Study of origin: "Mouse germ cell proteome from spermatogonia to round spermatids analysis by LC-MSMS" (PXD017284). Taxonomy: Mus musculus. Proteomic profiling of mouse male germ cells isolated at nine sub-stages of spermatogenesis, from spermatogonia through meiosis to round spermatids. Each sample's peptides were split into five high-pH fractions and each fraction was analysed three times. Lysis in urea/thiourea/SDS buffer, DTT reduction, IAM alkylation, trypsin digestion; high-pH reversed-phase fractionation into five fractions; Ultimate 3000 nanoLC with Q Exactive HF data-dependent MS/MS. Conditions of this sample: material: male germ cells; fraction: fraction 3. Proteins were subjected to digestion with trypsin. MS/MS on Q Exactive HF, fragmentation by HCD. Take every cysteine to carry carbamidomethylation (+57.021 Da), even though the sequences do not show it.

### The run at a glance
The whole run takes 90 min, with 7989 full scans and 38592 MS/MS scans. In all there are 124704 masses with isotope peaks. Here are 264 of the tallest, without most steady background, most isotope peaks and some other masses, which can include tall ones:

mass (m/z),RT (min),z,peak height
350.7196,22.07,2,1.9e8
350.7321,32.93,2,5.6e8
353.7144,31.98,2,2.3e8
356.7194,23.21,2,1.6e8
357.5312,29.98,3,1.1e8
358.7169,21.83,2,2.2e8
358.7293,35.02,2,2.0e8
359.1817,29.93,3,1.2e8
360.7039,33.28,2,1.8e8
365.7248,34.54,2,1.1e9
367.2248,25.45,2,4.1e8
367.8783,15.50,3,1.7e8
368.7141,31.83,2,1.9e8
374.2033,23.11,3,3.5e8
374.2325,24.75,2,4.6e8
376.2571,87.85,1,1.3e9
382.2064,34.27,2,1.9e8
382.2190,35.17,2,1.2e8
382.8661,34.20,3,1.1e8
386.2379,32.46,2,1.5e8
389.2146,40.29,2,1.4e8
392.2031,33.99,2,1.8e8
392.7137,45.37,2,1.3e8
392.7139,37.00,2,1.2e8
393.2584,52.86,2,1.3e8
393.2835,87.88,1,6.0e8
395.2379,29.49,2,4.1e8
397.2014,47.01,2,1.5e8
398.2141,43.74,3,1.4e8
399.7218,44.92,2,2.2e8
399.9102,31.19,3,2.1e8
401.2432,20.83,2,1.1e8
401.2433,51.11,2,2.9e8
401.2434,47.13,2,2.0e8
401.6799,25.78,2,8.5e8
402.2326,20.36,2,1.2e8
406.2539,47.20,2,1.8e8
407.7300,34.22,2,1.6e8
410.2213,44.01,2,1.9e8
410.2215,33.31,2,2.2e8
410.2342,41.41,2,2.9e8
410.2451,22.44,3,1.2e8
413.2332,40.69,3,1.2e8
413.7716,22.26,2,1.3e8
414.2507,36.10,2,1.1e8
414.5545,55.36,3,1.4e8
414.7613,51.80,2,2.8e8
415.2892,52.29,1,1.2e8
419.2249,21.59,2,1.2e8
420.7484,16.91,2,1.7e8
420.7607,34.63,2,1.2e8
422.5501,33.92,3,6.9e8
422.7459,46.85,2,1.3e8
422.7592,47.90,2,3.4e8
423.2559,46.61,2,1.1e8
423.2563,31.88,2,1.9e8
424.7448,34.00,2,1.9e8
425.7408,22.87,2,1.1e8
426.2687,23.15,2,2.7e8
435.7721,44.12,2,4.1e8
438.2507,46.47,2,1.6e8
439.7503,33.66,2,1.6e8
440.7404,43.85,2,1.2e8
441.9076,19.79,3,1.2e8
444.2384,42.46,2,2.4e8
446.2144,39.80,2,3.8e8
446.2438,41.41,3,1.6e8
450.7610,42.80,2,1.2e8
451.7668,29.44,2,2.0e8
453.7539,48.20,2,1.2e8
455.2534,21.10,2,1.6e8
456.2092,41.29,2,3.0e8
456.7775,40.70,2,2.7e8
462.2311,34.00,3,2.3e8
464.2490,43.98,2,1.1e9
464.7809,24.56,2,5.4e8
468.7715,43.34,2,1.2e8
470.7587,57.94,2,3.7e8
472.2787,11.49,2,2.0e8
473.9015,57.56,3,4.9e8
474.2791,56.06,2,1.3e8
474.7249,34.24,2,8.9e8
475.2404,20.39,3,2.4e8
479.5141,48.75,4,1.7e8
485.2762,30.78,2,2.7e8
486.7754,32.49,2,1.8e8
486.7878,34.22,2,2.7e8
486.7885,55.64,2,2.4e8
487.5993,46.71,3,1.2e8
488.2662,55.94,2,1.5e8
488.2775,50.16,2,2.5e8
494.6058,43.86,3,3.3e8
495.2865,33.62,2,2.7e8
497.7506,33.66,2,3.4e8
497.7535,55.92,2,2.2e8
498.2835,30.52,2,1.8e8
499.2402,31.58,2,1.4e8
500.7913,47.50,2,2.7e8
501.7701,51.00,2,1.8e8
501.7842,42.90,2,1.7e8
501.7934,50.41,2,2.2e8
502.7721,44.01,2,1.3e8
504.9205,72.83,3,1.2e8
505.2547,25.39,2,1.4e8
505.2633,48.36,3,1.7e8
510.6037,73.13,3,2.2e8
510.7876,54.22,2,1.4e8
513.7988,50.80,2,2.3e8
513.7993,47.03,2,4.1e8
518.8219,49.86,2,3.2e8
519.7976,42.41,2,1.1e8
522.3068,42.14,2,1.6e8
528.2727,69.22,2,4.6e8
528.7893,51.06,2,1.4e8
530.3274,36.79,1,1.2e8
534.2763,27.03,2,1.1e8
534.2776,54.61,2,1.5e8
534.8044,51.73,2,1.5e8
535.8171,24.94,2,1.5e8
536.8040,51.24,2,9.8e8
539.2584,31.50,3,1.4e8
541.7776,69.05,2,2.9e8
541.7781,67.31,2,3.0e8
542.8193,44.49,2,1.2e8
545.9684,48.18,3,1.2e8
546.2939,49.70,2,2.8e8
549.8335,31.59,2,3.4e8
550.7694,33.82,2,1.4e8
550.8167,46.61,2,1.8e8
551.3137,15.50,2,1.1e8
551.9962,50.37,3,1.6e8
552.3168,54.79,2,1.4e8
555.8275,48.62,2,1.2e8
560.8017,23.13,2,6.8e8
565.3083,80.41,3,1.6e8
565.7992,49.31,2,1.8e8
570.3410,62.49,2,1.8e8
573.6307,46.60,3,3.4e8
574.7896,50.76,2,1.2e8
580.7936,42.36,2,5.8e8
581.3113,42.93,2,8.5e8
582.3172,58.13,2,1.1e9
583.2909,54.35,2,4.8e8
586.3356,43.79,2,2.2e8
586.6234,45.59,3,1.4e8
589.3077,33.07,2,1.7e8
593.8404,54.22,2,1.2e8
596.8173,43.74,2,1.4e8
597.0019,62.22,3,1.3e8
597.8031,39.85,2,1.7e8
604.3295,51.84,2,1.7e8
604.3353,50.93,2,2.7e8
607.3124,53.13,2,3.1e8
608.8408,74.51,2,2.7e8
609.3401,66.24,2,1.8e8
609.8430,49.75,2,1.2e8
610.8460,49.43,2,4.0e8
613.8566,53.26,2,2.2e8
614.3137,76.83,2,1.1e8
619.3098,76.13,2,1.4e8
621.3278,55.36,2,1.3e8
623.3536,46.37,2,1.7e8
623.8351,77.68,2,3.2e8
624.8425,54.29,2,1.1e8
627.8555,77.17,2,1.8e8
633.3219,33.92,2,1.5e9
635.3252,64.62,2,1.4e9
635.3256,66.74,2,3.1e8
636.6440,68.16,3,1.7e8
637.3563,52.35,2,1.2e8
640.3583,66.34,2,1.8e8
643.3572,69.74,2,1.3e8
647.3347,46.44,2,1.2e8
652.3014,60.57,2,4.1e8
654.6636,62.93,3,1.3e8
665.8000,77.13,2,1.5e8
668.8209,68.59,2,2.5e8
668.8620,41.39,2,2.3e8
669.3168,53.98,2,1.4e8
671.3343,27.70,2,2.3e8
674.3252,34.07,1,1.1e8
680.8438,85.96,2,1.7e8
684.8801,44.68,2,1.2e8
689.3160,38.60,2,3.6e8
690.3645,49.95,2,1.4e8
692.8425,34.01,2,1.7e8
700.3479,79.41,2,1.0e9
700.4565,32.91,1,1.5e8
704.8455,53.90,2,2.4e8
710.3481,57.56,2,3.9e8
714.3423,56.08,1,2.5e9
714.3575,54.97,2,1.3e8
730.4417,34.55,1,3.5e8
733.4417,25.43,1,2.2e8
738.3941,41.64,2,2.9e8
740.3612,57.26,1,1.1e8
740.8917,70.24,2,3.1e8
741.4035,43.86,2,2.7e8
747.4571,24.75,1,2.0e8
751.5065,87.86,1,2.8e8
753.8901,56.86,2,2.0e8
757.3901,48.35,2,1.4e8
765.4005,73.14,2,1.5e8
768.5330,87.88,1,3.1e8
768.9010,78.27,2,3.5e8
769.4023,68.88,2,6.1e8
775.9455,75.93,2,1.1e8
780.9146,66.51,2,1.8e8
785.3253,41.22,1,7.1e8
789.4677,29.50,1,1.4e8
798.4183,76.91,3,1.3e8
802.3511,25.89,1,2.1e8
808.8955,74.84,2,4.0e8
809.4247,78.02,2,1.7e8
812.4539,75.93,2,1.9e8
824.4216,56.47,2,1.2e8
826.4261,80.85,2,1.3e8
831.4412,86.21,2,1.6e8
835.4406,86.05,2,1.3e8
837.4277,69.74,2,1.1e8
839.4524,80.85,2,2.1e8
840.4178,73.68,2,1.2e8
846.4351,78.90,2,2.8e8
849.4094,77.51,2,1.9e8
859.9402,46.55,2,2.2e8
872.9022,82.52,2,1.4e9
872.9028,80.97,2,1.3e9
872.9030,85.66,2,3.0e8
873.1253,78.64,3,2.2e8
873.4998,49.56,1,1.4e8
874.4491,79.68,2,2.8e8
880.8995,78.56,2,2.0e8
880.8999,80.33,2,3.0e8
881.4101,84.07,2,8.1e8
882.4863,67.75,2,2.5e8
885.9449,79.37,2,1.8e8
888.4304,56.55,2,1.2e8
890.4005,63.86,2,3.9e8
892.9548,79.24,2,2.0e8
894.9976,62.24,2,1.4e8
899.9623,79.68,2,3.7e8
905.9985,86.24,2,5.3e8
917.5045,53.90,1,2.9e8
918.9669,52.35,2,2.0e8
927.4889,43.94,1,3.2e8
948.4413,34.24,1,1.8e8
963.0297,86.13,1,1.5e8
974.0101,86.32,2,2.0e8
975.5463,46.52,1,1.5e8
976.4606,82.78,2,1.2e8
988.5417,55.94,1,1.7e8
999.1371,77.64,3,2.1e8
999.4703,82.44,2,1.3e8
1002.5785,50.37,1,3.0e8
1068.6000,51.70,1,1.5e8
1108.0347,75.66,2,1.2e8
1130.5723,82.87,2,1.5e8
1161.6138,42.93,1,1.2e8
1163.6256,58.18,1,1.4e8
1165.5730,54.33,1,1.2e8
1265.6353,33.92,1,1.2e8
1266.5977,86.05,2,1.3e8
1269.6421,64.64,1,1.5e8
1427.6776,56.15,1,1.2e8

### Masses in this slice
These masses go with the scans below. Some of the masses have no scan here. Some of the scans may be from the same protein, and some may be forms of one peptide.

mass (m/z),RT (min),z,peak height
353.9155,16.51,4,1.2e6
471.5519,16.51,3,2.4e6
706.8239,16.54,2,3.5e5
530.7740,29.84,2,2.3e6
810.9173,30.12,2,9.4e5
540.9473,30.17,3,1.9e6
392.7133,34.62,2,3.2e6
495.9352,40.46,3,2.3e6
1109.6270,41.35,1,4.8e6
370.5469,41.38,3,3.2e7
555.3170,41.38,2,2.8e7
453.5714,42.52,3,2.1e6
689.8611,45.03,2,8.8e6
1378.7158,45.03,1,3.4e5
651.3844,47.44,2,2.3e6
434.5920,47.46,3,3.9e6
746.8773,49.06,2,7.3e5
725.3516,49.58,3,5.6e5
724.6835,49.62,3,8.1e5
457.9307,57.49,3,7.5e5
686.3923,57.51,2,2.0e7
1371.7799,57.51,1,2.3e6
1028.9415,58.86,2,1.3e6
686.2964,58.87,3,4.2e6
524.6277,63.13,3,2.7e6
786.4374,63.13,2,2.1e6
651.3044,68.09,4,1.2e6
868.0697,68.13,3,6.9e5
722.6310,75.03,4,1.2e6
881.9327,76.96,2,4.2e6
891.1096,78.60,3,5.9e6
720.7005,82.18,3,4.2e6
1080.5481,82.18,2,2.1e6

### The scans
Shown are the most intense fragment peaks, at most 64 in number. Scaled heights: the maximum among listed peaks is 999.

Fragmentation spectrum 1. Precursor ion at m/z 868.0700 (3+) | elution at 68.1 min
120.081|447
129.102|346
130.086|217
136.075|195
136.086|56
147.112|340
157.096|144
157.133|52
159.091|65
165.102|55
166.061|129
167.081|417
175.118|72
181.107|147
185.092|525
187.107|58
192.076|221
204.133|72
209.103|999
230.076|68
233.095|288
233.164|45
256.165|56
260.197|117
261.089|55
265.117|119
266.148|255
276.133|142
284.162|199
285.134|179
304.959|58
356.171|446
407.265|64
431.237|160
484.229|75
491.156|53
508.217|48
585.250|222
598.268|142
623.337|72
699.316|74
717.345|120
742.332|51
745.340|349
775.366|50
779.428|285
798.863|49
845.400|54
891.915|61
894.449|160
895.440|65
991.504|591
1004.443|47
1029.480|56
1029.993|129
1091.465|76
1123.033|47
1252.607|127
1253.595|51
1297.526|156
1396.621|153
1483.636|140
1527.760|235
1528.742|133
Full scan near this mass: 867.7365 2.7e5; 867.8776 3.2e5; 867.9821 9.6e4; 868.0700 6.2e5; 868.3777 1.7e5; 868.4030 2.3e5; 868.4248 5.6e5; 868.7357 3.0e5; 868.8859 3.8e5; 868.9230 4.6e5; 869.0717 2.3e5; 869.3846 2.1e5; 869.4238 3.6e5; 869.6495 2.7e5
Proposed sequence: EMPSVFQSVLSPAHSNDTQDFHK isolated at M+1
Confidence: 99%
Interpreted peaks:
* 120.081 = F immonium
* 129.102 = y1-H2O+
* 130.086 = y1-NH3+
* 147.112 = y1+
* 233.095 = a2+
* 261.089 = b2+
* 265.117 = y4-NH3++
* 431.237 = y3+
* 742.332 = y13++
* 775.366 = y6+
* 798.863 = y14++
* 891.915 = y16++
* 1004.443 = y8+
* 1029.480 = y18++
* 1091.465 = y9+
* 1396.621 = y12+
* 1483.636 = y13+

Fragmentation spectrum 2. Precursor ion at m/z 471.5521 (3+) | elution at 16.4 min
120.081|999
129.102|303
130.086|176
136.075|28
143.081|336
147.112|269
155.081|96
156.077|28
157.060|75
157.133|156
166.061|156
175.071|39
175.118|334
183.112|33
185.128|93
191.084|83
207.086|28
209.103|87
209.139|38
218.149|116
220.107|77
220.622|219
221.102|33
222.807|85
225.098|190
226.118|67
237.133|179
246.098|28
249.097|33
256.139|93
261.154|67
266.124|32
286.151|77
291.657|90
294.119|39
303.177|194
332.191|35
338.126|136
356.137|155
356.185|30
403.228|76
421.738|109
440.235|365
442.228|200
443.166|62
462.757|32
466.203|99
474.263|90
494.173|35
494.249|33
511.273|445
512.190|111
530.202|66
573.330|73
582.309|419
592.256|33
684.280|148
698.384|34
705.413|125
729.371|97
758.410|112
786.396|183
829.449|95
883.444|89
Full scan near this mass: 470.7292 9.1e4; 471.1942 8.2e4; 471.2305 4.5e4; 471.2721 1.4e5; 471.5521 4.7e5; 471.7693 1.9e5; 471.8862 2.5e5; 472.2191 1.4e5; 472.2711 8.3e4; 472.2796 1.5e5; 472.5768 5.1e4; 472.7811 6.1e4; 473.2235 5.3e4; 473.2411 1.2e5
Proposed sequence: SMHSSPGFAAHQR
Confidence: 99%
Interpreted peaks:
* 120.081 = F immonium
* 143.081 = AA internal
* 155.081 = PG internal
* 157.060 = SS-H2O internal
* 175.071 = SS internal
* 175.118 = y1+
* 191.084 = a2+
* 207.086 = HS-H2O internal
* 209.103 = AH internal
* 220.622 = y3++
* 225.098 = HS internal
* 256.139 = y4++
* 266.124 = HQ internal
* 286.151 = y2-NH3+
* 291.657 = y5++
* 303.177 = y2+
* 338.126 = b3-H2O+
* 356.137 = b3+
* 440.235 = y3+
* 442.228 = y8++
* 443.166 = b4+
* 494.249 = y4-NH3+
* 511.273 = y4+
* 512.190 = b5-H2O+
* 530.202 = b5+
* 582.309 = y5+
* 684.280 = b7+
* 729.371 = y6+
* 786.396 = y7+
* 883.444 = y8+

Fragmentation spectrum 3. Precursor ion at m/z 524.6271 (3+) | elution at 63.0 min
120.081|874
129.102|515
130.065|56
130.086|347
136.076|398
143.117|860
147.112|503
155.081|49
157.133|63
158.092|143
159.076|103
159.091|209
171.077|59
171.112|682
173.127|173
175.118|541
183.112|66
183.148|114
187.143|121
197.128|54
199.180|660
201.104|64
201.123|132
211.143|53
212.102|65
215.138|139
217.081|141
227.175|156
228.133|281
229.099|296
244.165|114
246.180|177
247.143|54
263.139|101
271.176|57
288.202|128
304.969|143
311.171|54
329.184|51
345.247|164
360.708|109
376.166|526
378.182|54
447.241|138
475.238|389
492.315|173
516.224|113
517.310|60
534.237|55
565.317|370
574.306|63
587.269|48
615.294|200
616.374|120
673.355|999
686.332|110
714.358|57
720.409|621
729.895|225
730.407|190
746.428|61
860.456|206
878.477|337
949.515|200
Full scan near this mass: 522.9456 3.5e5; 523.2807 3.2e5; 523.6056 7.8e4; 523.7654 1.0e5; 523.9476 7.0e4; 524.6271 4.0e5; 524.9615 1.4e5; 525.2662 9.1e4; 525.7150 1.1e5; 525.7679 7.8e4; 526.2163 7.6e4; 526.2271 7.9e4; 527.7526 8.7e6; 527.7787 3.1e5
Proposed sequence: LLSELRDEVQTLR
Confidence: 99%
Interpreted peaks:
* 158.092 = y1-NH3+
* 175.118 = y1+
* 199.180 = a2+
* 227.175 = b2+
* 271.176 = y2-NH3+
* 288.202 = y2+
* 517.310 = y4+
* 565.317 = y9++
* 616.374 = y5+
* 673.355 = y11++
* 729.895 = y12++

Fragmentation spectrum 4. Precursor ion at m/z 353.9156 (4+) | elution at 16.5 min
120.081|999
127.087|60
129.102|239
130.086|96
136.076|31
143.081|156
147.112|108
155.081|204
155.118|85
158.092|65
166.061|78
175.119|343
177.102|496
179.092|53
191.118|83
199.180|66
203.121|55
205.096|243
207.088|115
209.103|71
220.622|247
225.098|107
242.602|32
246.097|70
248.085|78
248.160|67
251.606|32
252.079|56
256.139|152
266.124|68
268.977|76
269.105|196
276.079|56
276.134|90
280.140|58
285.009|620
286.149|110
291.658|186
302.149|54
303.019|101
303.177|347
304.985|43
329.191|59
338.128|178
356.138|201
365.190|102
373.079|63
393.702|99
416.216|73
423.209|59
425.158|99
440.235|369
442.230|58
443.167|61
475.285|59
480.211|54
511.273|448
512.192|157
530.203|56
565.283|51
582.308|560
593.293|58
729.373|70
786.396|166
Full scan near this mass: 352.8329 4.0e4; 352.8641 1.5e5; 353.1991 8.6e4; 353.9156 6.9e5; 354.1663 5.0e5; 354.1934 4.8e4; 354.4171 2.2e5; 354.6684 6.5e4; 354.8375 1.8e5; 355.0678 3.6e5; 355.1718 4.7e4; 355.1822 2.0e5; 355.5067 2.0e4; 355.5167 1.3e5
The same neutral mass as scan 2, in a different charge state and at about the same time. Shared peaks include scan 2's y3++, y4+, y4++, y5+, y5++, y6+, y7+ and y8++.
Proposed sequence: SMHSSPGFAAHQR
Confidence: 99%
Interpreted peaks:
* 120.081 = F immonium
* 127.087 = PG-CO internal
* 143.081 = AA internal
* 155.081 = PG internal
* 158.092 = y1-NH3+
* 175.119 = y1+
* 177.102 = GF-CO internal
* 205.096 = GF internal
* 207.088 = HS-H2O internal
* 209.103 = AH internal
* 220.622 = y3++
* 225.098 = HS internal
* 256.139 = y4++
* 266.124 = HQ internal
* 269.105 = MH internal
* 276.134 = GFA internal
* 280.140 = AAH internal
* 286.149 = y2-NH3+
* 291.658 = y5++
* 302.149 = PGF internal
* 303.177 = y2+
* 338.128 = b3-H2O+
* 356.138 = b3+
* 365.190 = y6++
* 393.702 = y7++
* 423.209 = y3-NH3+
* 425.158 = b4-H2O+
* 440.235 = y3+
* 442.230 = y8++
* 443.167 = b4+
* 511.273 = y4+
* 512.192 = b5-H2O+
* 530.203 = b5+
* 565.283 = y5-NH3+
* 582.308 = y5+
* 729.373 = y6+
* 786.396 = y7+

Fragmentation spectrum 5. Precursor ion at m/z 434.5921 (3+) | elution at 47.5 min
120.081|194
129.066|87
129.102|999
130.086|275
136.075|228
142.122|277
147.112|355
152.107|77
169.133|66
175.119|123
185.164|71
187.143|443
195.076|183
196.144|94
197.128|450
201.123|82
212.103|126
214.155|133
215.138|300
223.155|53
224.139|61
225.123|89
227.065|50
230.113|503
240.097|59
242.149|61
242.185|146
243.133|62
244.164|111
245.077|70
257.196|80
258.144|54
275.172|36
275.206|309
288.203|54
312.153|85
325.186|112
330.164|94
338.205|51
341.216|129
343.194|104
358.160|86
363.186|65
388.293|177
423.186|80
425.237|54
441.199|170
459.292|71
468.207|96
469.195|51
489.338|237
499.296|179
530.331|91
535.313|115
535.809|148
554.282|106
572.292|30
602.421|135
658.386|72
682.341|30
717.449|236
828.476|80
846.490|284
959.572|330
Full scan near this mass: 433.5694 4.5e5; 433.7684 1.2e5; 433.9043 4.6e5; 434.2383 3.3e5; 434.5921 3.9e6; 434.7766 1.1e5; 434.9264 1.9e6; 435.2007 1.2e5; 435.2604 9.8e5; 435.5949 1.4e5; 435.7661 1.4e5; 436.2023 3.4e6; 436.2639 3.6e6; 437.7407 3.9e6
Proposed sequence: ITQLEDLTLKK
Confidence: 99%
Interpreted peaks:
* 129.102 = y1-H2O+
* 130.086 = y1-NH3+
* 147.112 = y1+
* 187.143 = a2+
* 197.128 = b2-H2O+
* 212.103 = TQ-H2O internal
* 214.155 = QL-CO internal
* 215.138 = b2+
* 225.123 = LE-H2O internal
* 227.065 = ED-H2O internal
* 230.113 = TQ internal
* 242.149 = QL internal
* 242.185 = LK internal
* 243.133 = LE internal
* 245.077 = ED internal
* 257.196 = y2-H2O+
* 275.206 = y2+
* 312.153 = DLT-H2O internal
* 325.186 = b3-H2O+
* 330.164 = DLT internal
* 343.194 = b3+
* 358.160 = LED internal
* 388.293 = y3+
* 489.338 = y4+
* 535.313 = y9-H2O++
* 535.809 = y9-NH3++
* 602.421 = y5+
* 682.341 = b6-H2O+
* 717.449 = y6+
* 828.476 = y7-H2O+
* 846.490 = y7+
* 959.572 = y8+

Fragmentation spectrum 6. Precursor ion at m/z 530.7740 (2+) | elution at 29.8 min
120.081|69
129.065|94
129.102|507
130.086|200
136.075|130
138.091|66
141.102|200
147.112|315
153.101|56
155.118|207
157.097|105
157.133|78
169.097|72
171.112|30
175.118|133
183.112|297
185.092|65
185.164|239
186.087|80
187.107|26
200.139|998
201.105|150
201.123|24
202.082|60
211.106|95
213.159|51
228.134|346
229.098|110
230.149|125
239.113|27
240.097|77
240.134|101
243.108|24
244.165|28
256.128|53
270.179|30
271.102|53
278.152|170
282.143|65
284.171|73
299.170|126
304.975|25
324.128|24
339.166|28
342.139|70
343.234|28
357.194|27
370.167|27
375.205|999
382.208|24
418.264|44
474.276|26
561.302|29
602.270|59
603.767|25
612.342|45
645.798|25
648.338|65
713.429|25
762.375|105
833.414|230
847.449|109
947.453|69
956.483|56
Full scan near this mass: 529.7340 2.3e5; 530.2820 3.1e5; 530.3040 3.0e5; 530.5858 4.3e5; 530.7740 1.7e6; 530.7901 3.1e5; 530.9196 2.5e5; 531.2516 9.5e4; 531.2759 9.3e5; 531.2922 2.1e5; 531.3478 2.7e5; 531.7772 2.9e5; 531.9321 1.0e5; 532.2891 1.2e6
Proposed sequence: NLANSSVPMK
Confidence: 99%
Interpreted peaks:
* 129.102 = y1-H2O+
* 130.086 = y1-NH3+
* 147.112 = y1+
* 169.097 = SV-H2O internal
* 186.087 = AN internal
* 187.107 = SV internal
* 200.139 = a2+
* 201.105 = PM-CO internal
* 202.082 = NS internal
* 211.106 = b2-NH3+
* 228.134 = b2+
* 229.098 = PM internal
* 278.152 = y2+
* 282.143 = b3-NH3+
* 299.170 = b3+
* 357.194 = y3-H2O+
* 375.205 = y3+
* 474.276 = y4+
* 561.302 = y5+
* 648.338 = y6+
* 762.375 = y7+
* 833.414 = y8+

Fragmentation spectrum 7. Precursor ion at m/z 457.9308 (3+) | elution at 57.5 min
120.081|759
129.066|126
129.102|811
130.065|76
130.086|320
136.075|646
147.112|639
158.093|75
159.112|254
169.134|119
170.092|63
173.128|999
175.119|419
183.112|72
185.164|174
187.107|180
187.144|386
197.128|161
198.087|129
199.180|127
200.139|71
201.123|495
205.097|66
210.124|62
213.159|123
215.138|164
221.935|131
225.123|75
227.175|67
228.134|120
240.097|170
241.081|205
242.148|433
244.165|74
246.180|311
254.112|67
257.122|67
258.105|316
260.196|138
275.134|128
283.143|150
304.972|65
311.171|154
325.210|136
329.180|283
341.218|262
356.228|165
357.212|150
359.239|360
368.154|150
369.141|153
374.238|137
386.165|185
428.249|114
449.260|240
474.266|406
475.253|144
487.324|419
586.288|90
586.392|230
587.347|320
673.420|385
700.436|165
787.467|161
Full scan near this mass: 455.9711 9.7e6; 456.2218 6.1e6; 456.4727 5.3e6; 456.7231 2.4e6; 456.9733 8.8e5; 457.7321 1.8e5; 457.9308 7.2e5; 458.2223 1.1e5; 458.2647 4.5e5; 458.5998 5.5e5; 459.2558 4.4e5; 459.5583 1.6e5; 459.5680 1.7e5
Proposed sequence: TVQEQLSVLQVK
Confidence: 99%
Interpreted peaks:
* 129.102 = y1-H2O+
* 130.086 = y1-NH3+
* 147.112 = y1+
* 173.128 = a2+
* 183.112 = b2-H2O+
* 201.123 = b2+
* 244.165 = y4++
* 246.180 = y2+
* 311.171 = b3-H2O+
* 329.180 = b3+
* 341.218 = VLQ internal
* 356.228 = y3-H2O+
* 357.212 = y3-NH3+
* 368.154 = QEQ-H2O internal
* 374.238 = y3+
* 386.165 = QEQ internal
* 428.249 = QLSV internal
* 487.324 = y4+
* 586.288 = b5+
* 586.392 = y5+
* 673.420 = y6+

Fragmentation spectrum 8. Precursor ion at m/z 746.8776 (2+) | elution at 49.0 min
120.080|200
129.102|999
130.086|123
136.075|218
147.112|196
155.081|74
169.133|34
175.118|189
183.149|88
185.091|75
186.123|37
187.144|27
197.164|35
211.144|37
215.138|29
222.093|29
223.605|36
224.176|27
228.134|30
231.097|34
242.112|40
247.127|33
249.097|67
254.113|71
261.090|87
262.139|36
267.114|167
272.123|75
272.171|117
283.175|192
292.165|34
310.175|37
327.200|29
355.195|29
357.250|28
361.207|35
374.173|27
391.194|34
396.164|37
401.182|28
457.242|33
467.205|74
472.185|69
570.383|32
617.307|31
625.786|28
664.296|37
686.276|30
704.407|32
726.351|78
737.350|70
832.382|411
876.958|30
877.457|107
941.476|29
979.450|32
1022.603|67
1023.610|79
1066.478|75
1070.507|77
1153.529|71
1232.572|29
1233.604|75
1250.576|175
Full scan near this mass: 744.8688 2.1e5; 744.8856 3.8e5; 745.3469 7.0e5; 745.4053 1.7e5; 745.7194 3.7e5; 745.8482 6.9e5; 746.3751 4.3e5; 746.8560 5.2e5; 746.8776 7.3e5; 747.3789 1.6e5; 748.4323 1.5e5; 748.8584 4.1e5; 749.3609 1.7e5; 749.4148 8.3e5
Proposed sequence: KLPSSFPAGMDVDK isolated at M+1
Confidence: 99%
Interpreted peaks:
* 120.080 = F immonium
* 129.102 = y1-H2O+
* 130.086 = y1-NH3+
* 147.112 = y1+
* 224.176 = b2-H2O+
* 254.113 = PSS-H2O internal
* 262.139 = y2+
* 272.123 = PSS internal
* 361.207 = y3+
* 472.185 = PAGMD internal
* 625.786 = y12++
* 664.296 = y6+
* 832.382 = y8+
* 979.450 = y9+
* 1066.478 = y10+
* 1153.529 = y11+
* 1232.572 = y12-H2O+
* 1250.576 = y12+

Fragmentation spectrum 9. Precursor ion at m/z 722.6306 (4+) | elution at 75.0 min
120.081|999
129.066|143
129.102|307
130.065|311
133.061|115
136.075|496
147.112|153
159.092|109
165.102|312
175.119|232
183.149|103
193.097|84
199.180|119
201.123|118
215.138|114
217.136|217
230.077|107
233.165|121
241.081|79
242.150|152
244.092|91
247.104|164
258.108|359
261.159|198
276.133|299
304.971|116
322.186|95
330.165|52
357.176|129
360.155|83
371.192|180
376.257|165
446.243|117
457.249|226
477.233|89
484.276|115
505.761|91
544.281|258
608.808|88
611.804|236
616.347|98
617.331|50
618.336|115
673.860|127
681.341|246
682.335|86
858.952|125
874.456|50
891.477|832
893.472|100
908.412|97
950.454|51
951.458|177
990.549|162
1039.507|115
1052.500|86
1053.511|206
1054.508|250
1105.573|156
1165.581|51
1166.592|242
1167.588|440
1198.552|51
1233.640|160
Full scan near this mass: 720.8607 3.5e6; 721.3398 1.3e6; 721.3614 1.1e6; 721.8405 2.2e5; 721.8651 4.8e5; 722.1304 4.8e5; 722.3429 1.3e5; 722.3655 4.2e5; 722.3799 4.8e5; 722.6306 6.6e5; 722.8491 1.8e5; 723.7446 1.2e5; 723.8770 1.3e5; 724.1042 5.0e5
Proposed sequence: QEQSKPASSLIGAEILQDVPIHSPANR isolated at M+2
Confidence: 90%
Interpreted peaks:
* 175.119 = y1+
* 241.081 = b2-NH3+
* 242.150 = IGA internal
* 258.108 = b2+
* 357.176 = LQD internal
* 371.192 = IGAE internal
* 446.243 = y8++
* 457.249 = y4+
* 484.276 = EILQ internal
* 544.281 = y5+
* 608.808 = y11-NH3++
* 673.860 = y12++
* 681.341 = y6+
* 858.952 = y16++
* 874.456 = y8-NH3+
* 891.477 = y8+
* 990.549 = y9+
* 1039.507 = b10-NH3+
* 1105.573 = y10+
* 1233.640 = y11+

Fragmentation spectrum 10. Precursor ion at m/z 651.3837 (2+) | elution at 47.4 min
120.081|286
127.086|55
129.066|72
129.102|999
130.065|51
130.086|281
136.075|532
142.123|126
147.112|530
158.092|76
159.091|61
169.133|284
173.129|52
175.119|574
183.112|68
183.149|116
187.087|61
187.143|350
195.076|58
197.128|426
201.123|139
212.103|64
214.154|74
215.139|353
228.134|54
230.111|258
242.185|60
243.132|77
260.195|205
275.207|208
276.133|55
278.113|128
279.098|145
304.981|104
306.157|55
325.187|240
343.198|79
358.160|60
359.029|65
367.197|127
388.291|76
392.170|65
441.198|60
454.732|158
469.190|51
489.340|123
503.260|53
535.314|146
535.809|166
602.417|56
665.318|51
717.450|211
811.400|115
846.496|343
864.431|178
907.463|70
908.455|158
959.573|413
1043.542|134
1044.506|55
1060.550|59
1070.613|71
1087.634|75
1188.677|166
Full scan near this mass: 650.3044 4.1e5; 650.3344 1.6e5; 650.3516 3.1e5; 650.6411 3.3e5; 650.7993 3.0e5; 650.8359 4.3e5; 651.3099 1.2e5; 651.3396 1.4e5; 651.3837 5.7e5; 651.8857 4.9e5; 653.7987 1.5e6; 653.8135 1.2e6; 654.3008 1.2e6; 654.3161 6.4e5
Same neutral mass as scan 5, in a different charge state and at about the same time. The peaks in common include scan 5's y1+, y2+, y3+, y4+, y5+, y6+, y7+ and y8+.
Proposed sequence: ITQLEDLTLKK
Confidence: 99%
Interpreted peaks:
* 129.102 = y1-H2O+
* 130.086 = y1-NH3+
* 147.112 = y1+
* 187.143 = a2+
* 197.128 = b2-H2O+
* 212.103 = TQ-H2O internal
* 215.139 = b2+
* 230.111 = TQ internal
* 242.185 = LK internal
* 243.132 = LE internal
* 275.207 = y2+
* 325.187 = b3-H2O+
* 343.198 = b3+
* 358.160 = LED internal
* 388.291 = y3+
* 489.340 = y4+
* 535.314 = y9-H2O++
* 535.809 = y9-NH3++
* 602.417 = y5+
* 717.450 = y6+
* 846.496 = y7+
* 959.573 = y8+
* 1070.613 = y9-NH3+
* 1087.634 = y9+
* 1188.677 = y10+

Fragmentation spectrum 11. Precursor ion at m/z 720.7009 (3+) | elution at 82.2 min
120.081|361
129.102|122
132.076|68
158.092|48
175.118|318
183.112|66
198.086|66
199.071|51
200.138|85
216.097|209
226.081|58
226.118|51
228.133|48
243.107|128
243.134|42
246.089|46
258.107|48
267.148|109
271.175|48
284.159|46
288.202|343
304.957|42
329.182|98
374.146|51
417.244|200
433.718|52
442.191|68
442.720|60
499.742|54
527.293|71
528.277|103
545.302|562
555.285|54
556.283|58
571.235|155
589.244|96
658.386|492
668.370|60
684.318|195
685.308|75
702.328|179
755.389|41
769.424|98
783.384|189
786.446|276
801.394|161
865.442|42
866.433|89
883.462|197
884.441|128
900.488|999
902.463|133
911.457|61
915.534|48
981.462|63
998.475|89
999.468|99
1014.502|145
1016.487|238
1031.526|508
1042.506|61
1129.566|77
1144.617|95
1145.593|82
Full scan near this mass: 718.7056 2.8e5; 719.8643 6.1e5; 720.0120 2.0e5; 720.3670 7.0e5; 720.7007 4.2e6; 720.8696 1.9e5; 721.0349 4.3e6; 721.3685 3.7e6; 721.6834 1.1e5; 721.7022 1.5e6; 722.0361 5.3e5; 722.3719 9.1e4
Proposed sequence: ESDKELVTNLMNQIQELR
Confidence: 99%
Interpreted peaks:
* 158.092 = y1-NH3+
* 175.118 = y1+
* 198.086 = TN-H2O internal
* 199.071 = b2-H2O+
* 200.138 = NL-CO internal
* 216.097 = TN internal
* 228.133 = NL internal
* 243.107 = NQ internal
* 243.134 = EL internal
* 246.089 = MN internal
* 258.107 = QE internal
* 271.175 = y2-NH3+
* 288.202 = y2+
* 329.182 = TNL internal
* 374.146 = MNQ internal
* 417.244 = y3+
* 442.191 = b4-H2O+
* 442.720 = b8-H2O++
* 499.742 = b9-H2O++
* 527.293 = y4-H2O+
* 528.277 = y4-NH3+
* 545.302 = y4+
* 556.283 = b10-H2O++
* 571.235 = b5-H2O+
* 589.244 = b5+
* 658.386 = y5+
* 684.318 = b6-H2O+
* 685.308 = b6-NH3+
* 702.328 = b6+
* 769.424 = y6-NH3+
* 783.384 = b7-H2O+
* 786.446 = y6+
* 801.394 = b7+
* 883.462 = y7-NH3+
* 884.441 = b8-H2O+
* 900.488 = y7+
* 998.475 = b9-H2O+
* 999.468 = b9-NH3+
* 1014.502 = y8-NH3+
* 1016.487 = b9+
* 1031.526 = y8+
* 1129.566 = b10+
* 1144.617 = y9+

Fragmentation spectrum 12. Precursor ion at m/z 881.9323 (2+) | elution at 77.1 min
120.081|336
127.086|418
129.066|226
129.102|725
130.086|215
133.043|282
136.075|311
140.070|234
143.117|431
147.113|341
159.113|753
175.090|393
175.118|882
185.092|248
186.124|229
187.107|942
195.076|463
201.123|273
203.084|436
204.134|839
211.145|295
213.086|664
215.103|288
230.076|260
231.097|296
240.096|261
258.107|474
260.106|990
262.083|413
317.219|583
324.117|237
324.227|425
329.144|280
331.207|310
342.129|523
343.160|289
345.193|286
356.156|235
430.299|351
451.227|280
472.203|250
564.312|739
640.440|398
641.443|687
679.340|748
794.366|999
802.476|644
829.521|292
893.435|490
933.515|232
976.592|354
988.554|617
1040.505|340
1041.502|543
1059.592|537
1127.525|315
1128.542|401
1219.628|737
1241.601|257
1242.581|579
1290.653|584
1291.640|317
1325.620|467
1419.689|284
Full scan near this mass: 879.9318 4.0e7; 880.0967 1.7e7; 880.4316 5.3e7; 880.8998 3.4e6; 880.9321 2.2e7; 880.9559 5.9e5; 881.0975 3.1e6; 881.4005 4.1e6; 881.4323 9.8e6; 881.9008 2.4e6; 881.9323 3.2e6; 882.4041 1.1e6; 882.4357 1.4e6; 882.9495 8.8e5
Proposed sequence: DVQEACAWSSLALGVR isolated at M+1
Confidence: 99%
Interpreted peaks:
* 133.043 = C(cam) immonium
* 175.118 = y1+
* 187.107 = a2+
* 215.103 = b2+
* 329.144 = QEA internal
* 331.207 = y3+
* 343.160 = b3+
* 472.203 = b4+
* 802.476 = y8+
* 988.554 = y9+
* 1059.592 = y10+
* 1219.628 = y11+
* 1290.653 = y12+
* 1419.689 = y13+

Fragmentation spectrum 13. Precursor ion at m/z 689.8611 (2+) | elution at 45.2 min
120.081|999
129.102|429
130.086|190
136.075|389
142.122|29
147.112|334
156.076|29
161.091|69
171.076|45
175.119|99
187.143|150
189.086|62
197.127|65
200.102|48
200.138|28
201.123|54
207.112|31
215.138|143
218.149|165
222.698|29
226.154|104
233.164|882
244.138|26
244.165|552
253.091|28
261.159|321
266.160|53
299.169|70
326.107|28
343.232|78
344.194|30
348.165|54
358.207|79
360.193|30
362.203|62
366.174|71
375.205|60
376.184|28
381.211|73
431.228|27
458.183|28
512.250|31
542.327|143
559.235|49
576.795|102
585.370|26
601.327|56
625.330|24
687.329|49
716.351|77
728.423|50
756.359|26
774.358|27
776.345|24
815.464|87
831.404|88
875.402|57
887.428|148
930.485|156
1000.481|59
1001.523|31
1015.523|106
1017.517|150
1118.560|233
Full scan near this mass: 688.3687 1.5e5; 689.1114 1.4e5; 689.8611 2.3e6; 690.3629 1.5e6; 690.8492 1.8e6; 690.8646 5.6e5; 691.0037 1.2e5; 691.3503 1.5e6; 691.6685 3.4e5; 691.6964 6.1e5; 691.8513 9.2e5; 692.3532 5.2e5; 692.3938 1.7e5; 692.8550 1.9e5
Proposed sequence: FLTSDSSVAQVPK
Confidence: 99%
Interpreted peaks:
* 120.081 = F immonium
* 129.102 = y1-H2O+
* 130.086 = y1-NH3+
* 147.112 = y1+
* 161.091 = TS-CO internal
* 171.076 = TS-H2O internal
* 187.143 = LT-CO internal
* 189.086 = TS internal
* 197.127 = VP internal
* 200.102 = AQ internal
* 215.138 = LT internal
* 226.154 = y2-H2O+
* 233.164 = a2+
* 244.165 = y2+
* 261.159 = b2+
* 299.169 = VAQ internal
* 343.232 = y3+
* 344.194 = b3-H2O+
* 362.203 = b3+
* 431.228 = b4-H2O+
* 542.327 = y5+
* 728.423 = y7+
* 815.464 = y8+
* 930.485 = y9+
* 1000.481 = y10-NH3+
* 1017.517 = y10+
* 1118.560 = y11+
Apparently also in the isolation window: LDHKFDLMYAK, charge 2, m/z 690.85; its peaks: y2+ 218.149, b3+ 366.174, y3+ 381.211, y4+ 512.250, b6+ 756.359, y7+ 887.428, y8+ 1015.523

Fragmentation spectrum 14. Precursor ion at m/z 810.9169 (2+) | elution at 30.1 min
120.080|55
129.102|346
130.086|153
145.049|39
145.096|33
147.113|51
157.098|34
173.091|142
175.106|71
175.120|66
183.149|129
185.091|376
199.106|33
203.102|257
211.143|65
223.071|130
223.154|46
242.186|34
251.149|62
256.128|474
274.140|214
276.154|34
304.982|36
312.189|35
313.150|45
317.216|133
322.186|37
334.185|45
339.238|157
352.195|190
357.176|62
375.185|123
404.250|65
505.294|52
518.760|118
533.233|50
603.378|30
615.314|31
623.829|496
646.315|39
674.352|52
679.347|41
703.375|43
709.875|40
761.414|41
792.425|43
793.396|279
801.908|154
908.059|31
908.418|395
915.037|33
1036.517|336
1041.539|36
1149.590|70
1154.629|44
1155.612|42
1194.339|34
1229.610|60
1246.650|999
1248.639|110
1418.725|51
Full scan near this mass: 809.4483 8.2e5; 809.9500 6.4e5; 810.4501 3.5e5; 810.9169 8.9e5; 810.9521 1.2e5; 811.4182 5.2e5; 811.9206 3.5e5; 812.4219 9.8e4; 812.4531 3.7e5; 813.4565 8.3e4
Proposed sequence: TTATPLKDNTQQFR
Confidence: 99%
Interpreted peaks:
* 120.080 = F immonium
* 145.096 = TA-CO internal
* 173.091 = TA internal
* 175.106 = a2+
* 175.120 = y1+
* 183.149 = PL-CO internal
* 185.091 = b2-H2O+
* 199.106 = TP internal
* 203.102 = b2+
* 211.143 = PL internal
* 242.186 = LK internal
* 256.128 = b3-H2O+
* 274.140 = b3+
* 312.189 = TPL internal
* 322.186 = y2+
* 339.238 = PLK internal
* 357.176 = b4-H2O+
* 375.185 = b4+
* 518.760 = y8++
* 615.314 = y10-NH3++
* 623.829 = y10++
* 674.352 = y11++
* 679.347 = y5+
* 709.875 = y12++
* 793.396 = y6+
* 801.908 = p-H2O++
* 908.418 = y7+
* 1036.517 = y8+
* 1149.590 = y9+
* 1229.610 = y10-NH3+
* 1246.650 = y10+
* 1418.725 = y12+

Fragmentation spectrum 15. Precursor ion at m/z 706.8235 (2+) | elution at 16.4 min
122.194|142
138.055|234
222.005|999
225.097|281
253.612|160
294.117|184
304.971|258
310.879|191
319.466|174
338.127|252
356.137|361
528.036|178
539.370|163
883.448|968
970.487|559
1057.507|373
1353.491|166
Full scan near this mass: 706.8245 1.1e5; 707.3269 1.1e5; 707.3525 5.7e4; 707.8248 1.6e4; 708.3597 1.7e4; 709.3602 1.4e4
Proposed sequence: SMHSSPGFAAHQR
Confidence: 90%
Interpreted peaks:
* 225.097 = HS internal
* 338.127 = b3-H2O+
* 356.137 = b3+
* 883.448 = y8+
* 970.487 = y9+
* 1057.507 = y10+

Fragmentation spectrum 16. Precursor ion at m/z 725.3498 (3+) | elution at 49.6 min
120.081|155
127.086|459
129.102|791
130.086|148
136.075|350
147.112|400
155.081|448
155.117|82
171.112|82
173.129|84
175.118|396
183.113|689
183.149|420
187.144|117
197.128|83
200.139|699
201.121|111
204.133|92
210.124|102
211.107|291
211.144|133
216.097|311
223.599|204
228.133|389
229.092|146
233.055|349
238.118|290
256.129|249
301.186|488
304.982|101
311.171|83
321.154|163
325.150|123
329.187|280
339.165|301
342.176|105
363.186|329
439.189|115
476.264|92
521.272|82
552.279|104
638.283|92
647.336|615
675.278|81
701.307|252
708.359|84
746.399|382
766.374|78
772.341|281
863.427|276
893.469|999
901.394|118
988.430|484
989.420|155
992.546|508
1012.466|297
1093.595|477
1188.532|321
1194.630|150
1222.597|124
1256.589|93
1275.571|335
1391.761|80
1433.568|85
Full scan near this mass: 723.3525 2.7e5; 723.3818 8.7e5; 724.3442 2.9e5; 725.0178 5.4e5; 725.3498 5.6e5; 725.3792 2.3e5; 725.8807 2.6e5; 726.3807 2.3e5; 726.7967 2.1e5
Proposed sequence: QVNNLTNLSSLSEACHTQR isolated at M+2
Confidence: 90%
Not ruled out: QVNNLTN(+0.98)LSSLSEACHTQR isolated at M+1 - 5%
Interpreted peaks (best match):
* 175.118 = y1+
* 200.139 = a2+
* 210.124 = b2-H2O+
* 211.107 = b2-NH3+
* 228.133 = b2+
* 325.150 = b3-NH3+
* 342.176 = b3+
* 439.189 = b4-NH3+
* 552.279 = b5-NH3+
* 638.283 = y11++
* 701.307 = y5+
* 766.374 = b7-H2O+
* 772.341 = y6+
* 901.394 = y7+
* 988.430 = y8+
* 1188.532 = y10+
* 1275.571 = y11+

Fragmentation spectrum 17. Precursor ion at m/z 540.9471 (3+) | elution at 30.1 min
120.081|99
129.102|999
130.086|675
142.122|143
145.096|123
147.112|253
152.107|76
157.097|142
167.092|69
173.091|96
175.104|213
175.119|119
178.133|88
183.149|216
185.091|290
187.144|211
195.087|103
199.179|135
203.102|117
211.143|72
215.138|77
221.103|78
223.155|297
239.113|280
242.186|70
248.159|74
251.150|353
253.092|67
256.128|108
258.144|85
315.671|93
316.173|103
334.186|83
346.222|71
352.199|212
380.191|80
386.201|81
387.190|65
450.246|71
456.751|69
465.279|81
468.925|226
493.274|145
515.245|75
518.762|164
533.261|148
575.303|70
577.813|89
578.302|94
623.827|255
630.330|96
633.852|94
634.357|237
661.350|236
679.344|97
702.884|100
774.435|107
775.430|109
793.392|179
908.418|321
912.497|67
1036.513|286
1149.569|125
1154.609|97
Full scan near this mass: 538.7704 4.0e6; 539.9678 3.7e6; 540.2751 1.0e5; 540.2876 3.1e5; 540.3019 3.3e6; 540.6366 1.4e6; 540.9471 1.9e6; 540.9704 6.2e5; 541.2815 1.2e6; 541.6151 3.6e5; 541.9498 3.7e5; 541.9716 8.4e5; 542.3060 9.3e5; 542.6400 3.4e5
Same neutral mass as scan 14, in a different charge state and at about the same time. The peaks in common include that scan's b2+, y1+, y5+, y6+, y7+, y8+, y8++ and y10++.
Proposed sequence: TTATPLKDNTQQFR
Confidence: 99%
Interpreted peaks:
* 120.081 = F immonium
* 175.104 = a2+
* 175.119 = y1+
* 185.091 = b2-H2O+
* 203.102 = b2+
* 256.128 = b3-H2O+
* 450.246 = y3+
* 518.762 = y8++
* 575.303 = y9++
* 578.302 = y4+
* 623.827 = y10++
* 679.344 = y5+
* 793.392 = y6+
* 908.418 = y7+
* 1036.513 = y8+
Apparently also in the isolation window: LTHLIEHLKEQEK, charge 3, m/z 539.97; its peaks: y1+ 147.112, b2+ 215.138, b3+ 352.199, b4+ 465.279, y5+ 661.350, y6+ 774.435

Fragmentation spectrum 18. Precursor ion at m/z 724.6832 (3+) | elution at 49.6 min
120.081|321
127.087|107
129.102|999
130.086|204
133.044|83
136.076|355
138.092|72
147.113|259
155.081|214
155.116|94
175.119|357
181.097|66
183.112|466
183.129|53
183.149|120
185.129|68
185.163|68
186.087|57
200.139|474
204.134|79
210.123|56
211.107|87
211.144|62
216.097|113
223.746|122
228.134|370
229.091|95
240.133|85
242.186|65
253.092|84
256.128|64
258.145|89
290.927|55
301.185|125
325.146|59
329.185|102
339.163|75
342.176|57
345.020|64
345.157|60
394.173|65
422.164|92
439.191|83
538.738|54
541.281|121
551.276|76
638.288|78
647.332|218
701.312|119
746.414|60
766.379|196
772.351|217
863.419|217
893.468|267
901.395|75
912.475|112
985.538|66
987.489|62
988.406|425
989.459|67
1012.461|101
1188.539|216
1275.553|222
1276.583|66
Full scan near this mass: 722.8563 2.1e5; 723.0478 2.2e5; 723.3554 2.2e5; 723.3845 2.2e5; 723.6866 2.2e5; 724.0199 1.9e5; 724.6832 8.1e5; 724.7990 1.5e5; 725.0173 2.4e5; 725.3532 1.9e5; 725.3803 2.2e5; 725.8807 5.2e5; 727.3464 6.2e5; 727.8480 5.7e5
Proposed sequence: QVNNLTNLSSLSEACHTQR
Confidence: 99%
Interpreted peaks:
* 133.044 = C(cam) immonium
* 175.119 = y1+
* 200.139 = a2+
* 210.123 = b2-H2O+
* 211.107 = b2-NH3+
* 228.134 = b2+
* 325.146 = b3-NH3+
* 342.176 = b3+
* 439.191 = b4-NH3+
* 541.281 = y4+
* 638.288 = y11++
* 701.312 = y5+
* 766.379 = b7-H2O+
* 772.351 = y6+
* 901.395 = y7+
* 1188.539 = y10+

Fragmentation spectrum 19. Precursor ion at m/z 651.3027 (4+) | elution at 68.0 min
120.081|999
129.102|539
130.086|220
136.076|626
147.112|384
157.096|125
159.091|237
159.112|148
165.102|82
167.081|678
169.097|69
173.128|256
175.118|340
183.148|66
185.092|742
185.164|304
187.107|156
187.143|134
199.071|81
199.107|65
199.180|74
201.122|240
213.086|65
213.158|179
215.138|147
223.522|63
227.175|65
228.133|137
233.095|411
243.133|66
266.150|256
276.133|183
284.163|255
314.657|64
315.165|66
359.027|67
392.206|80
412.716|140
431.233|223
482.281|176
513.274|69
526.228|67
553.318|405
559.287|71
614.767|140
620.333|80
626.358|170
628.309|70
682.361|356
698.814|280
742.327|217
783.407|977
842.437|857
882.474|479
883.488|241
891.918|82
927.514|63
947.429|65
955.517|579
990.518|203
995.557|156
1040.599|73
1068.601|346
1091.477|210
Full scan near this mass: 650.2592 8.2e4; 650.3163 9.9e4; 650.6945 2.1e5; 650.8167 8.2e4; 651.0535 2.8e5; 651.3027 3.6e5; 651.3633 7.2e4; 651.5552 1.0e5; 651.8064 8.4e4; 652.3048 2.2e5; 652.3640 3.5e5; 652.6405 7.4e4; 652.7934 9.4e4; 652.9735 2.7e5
Proposed sequence: EMPSVFQSVLSPAHSNDTQDFHK isolated at M+1
Confidence: 90%
Interpreted peaks:
* 120.081 = F immonium
* 129.102 = y1-H2O+
* 130.086 = y1-NH3+
* 147.112 = y1+
* 233.095 = a2+
* 315.165 = QSV internal
* 431.233 = y3+
* 526.228 = b5-H2O+
* 559.287 = PSVFQ internal
* 614.767 = y10++
* 698.814 = y12++
* 742.327 = y13++
* 891.918 = y16++
* 947.429 = y17-NH3++
* 1091.477 = y9+

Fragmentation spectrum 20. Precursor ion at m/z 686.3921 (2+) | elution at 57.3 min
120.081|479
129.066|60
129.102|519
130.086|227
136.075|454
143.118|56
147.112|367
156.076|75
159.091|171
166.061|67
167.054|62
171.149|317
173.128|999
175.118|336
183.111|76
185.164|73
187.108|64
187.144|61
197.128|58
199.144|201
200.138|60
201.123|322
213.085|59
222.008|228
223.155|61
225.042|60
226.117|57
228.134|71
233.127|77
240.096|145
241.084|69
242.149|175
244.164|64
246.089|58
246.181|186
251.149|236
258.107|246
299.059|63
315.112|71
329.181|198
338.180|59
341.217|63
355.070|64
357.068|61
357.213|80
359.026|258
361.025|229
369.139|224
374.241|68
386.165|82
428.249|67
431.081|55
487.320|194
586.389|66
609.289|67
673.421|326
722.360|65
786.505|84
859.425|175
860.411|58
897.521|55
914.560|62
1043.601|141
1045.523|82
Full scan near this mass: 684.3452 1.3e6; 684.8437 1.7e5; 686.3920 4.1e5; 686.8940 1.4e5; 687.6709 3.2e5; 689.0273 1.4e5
The same neutral mass as scan 7, at another charge and at about the same time. Shared peaks include that scan's b2+, b3+, y1+, y2+, y3+, y4+, y5+ and y6+.
Proposed sequence: TVQEQLSVLQVK
Confidence: 99%
Interpreted peaks:
* 129.102 = y1-H2O+
* 130.086 = y1-NH3+
* 147.112 = y1+
* 173.128 = a2+
* 183.111 = b2-H2O+
* 201.123 = b2+
* 246.181 = y2+
* 329.181 = b3+
* 341.217 = VLQ internal
* 357.213 = y3-NH3+
* 374.241 = y3+
* 386.165 = QEQ internal
* 428.249 = QLSV internal
* 487.320 = y4+
* 586.389 = y5+
* 673.421 = y6+
* 786.505 = y7+
* 914.560 = y8+
* 1043.601 = y9+

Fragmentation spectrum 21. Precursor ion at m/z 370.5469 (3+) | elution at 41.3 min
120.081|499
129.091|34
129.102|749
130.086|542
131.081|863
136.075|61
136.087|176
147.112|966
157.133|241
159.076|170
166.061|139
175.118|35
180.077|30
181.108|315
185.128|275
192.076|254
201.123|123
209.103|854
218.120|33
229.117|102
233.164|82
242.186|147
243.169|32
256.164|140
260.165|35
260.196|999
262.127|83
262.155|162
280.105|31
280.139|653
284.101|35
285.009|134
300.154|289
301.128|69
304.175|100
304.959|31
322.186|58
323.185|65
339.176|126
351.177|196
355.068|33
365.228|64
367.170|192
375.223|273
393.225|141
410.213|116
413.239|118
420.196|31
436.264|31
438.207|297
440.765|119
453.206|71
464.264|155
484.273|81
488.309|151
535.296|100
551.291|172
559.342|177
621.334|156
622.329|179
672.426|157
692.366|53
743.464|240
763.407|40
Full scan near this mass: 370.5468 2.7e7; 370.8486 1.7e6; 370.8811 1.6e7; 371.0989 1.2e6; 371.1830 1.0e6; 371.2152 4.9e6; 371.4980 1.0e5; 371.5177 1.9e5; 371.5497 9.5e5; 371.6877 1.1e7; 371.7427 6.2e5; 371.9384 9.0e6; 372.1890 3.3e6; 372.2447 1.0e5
Proposed sequence: SAAHALALDLK
Confidence: 99%
Interpreted peaks:
* 129.102 = y1-H2O+
* 130.086 = y1-NH3+
* 131.081 = a2+
* 147.112 = y1+
* 157.133 = AL-CO internal
* 159.076 = b2+
* 181.108 = AH-CO internal
* 185.128 = AL internal
* 201.123 = LD-CO internal
* 209.103 = AH internal
* 229.117 = LD internal
* 242.186 = y2-H2O+
* 243.169 = y2-NH3+
* 256.164 = ALA internal
* 260.196 = y2+
* 280.139 = AAH internal
* 300.154 = ALD internal
* 322.186 = HAL internal
* 339.176 = a4+
* 351.177 = AAHA internal
* 367.170 = b4+
* 375.223 = y3+
* 393.225 = AHAL internal
* 410.213 = a5+
* 413.239 = LALD internal
* 420.196 = b5-H2O+
* 438.207 = b5+
* 440.765 = y8++
* 488.309 = y4+
* 551.291 = b6+
* 559.342 = y5+
* 622.329 = b7+
* 672.426 = y6+
* 743.464 = y7+

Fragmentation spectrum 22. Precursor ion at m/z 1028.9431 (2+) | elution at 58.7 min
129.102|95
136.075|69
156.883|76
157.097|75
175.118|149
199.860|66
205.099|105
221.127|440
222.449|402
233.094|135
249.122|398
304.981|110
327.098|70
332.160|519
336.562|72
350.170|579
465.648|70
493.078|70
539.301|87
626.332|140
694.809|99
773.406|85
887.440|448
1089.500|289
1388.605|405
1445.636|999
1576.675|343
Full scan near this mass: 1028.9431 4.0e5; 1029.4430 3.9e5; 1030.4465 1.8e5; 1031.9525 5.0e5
Proposed sequence: TFTMMGPSDSDNFSHNLR
Confidence: 99%
Interpreted peaks:
* 175.118 = y1+
* 205.099 = TM-CO internal
* 221.127 = a2+
* 233.094 = TM internal
* 249.122 = b2+
* 332.160 = b3-H2O+
* 350.170 = b3+
* 539.301 = y4+
* 626.332 = y5+
* 694.809 = y12++
* 773.406 = y6+
* 887.440 = y7+
* 1089.500 = y9+
* 1388.605 = y12+
* 1445.636 = y13+
* 1576.675 = y14+

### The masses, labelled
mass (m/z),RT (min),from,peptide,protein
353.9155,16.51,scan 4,SMHSSPGFAAHQR,Npat
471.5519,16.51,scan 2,SMHSSPGFAAHQR,Npat
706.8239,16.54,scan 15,SMHSSPGFAAHQR,Npat
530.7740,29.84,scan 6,NLANSSVPMK,Npat
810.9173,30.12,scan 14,TTATPLKDNTQQFR,Npat
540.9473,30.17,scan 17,TTATPLKDNTQQFR,Npat
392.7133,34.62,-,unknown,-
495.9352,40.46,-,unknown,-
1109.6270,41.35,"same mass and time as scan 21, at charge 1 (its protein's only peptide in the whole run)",SAAHALALDLK,Tex13b (rests on one peptide)
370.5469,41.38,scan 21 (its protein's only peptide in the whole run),SAAHALALDLK,Tex13b (rests on one peptide)
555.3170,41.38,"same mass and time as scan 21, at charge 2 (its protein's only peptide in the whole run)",SAAHALALDLK,Tex13b (rests on one peptide)
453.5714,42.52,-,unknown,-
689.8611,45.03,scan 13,FLTSDSSVAQVPK,Npat
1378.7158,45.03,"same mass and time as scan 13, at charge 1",FLTSDSSVAQVPK,Npat
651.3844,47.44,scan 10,ITQLEDLTLKK,Kif15
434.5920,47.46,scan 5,ITQLEDLTLKK,Kif15
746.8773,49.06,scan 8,KLPSSFPAGMDVDK isolated at M+1,Npat
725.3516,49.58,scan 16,QVNNLTNLSSLSEACHTQR isolated at M+2,Npat
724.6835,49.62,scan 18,QVNNLTNLSSLSEACHTQR,Npat
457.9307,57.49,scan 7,TVQEQLSVLQVK,Kif15
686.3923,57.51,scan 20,TVQEQLSVLQVK,Kif15
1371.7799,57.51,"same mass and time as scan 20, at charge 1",TVQEQLSVLQVK,Kif15
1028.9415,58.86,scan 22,TFTMMGPSDSDNFSHNLR,Kif15
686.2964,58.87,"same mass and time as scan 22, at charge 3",TFTMMGPSDSDNFSHNLR,Kif15
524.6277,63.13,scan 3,LLSELRDEVQTLR,Kif15
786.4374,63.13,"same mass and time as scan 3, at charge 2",LLSELRDEVQTLR,Kif15
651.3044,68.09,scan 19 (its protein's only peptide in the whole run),EMPSVFQSVLSPAHSNDTQDFHK isolated at M+1,Zfp217 (rests on one peptide)
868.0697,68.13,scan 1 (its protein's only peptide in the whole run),EMPSVFQSVLSPAHSNDTQDFHK isolated at M+1,Zfp217 (rests on one peptide)
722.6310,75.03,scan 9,QEQSKPASSLIGAEILQDVPIHSPANR isolated at M+2,Npat
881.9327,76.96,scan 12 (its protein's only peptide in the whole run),DVQEACAWSSLALGVR isolated at M+1,Tex13b (rests on one peptide)
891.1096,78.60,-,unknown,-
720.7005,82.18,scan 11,ESDKELVTNLMNQIQELR,Kif15
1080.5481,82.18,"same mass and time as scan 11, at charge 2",ESDKELVTNLMNQIQELR,Kif15

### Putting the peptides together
- Scans 2, 4, 6, 8, 9, 13, 14, 15, 16, 17 and 18: 7 peptides of Protein NPAT (Npat, Q8BMA5). These scans cover residues 98-110, 271-283, 1000-1018, 1227-1253, 1340-1353, 1381-1390 and 1398-1411 of its 1420 residues.
- Scans 3, 5, 7, 10, 11, 20 and 22: 5 peptides of Kinesin-like protein KIF15 (Kif15, Q6P9L6). These scans cover residues 116-133, 439-449, 489-501, 721-732 and 978-995 of its 1387 residues.
- Scans 12 and 21: 2 peptides of Testis expressed 13B (Tex13b, Q99MW5). These scans cover residues 60-75 and 100-110 of its 186 residues.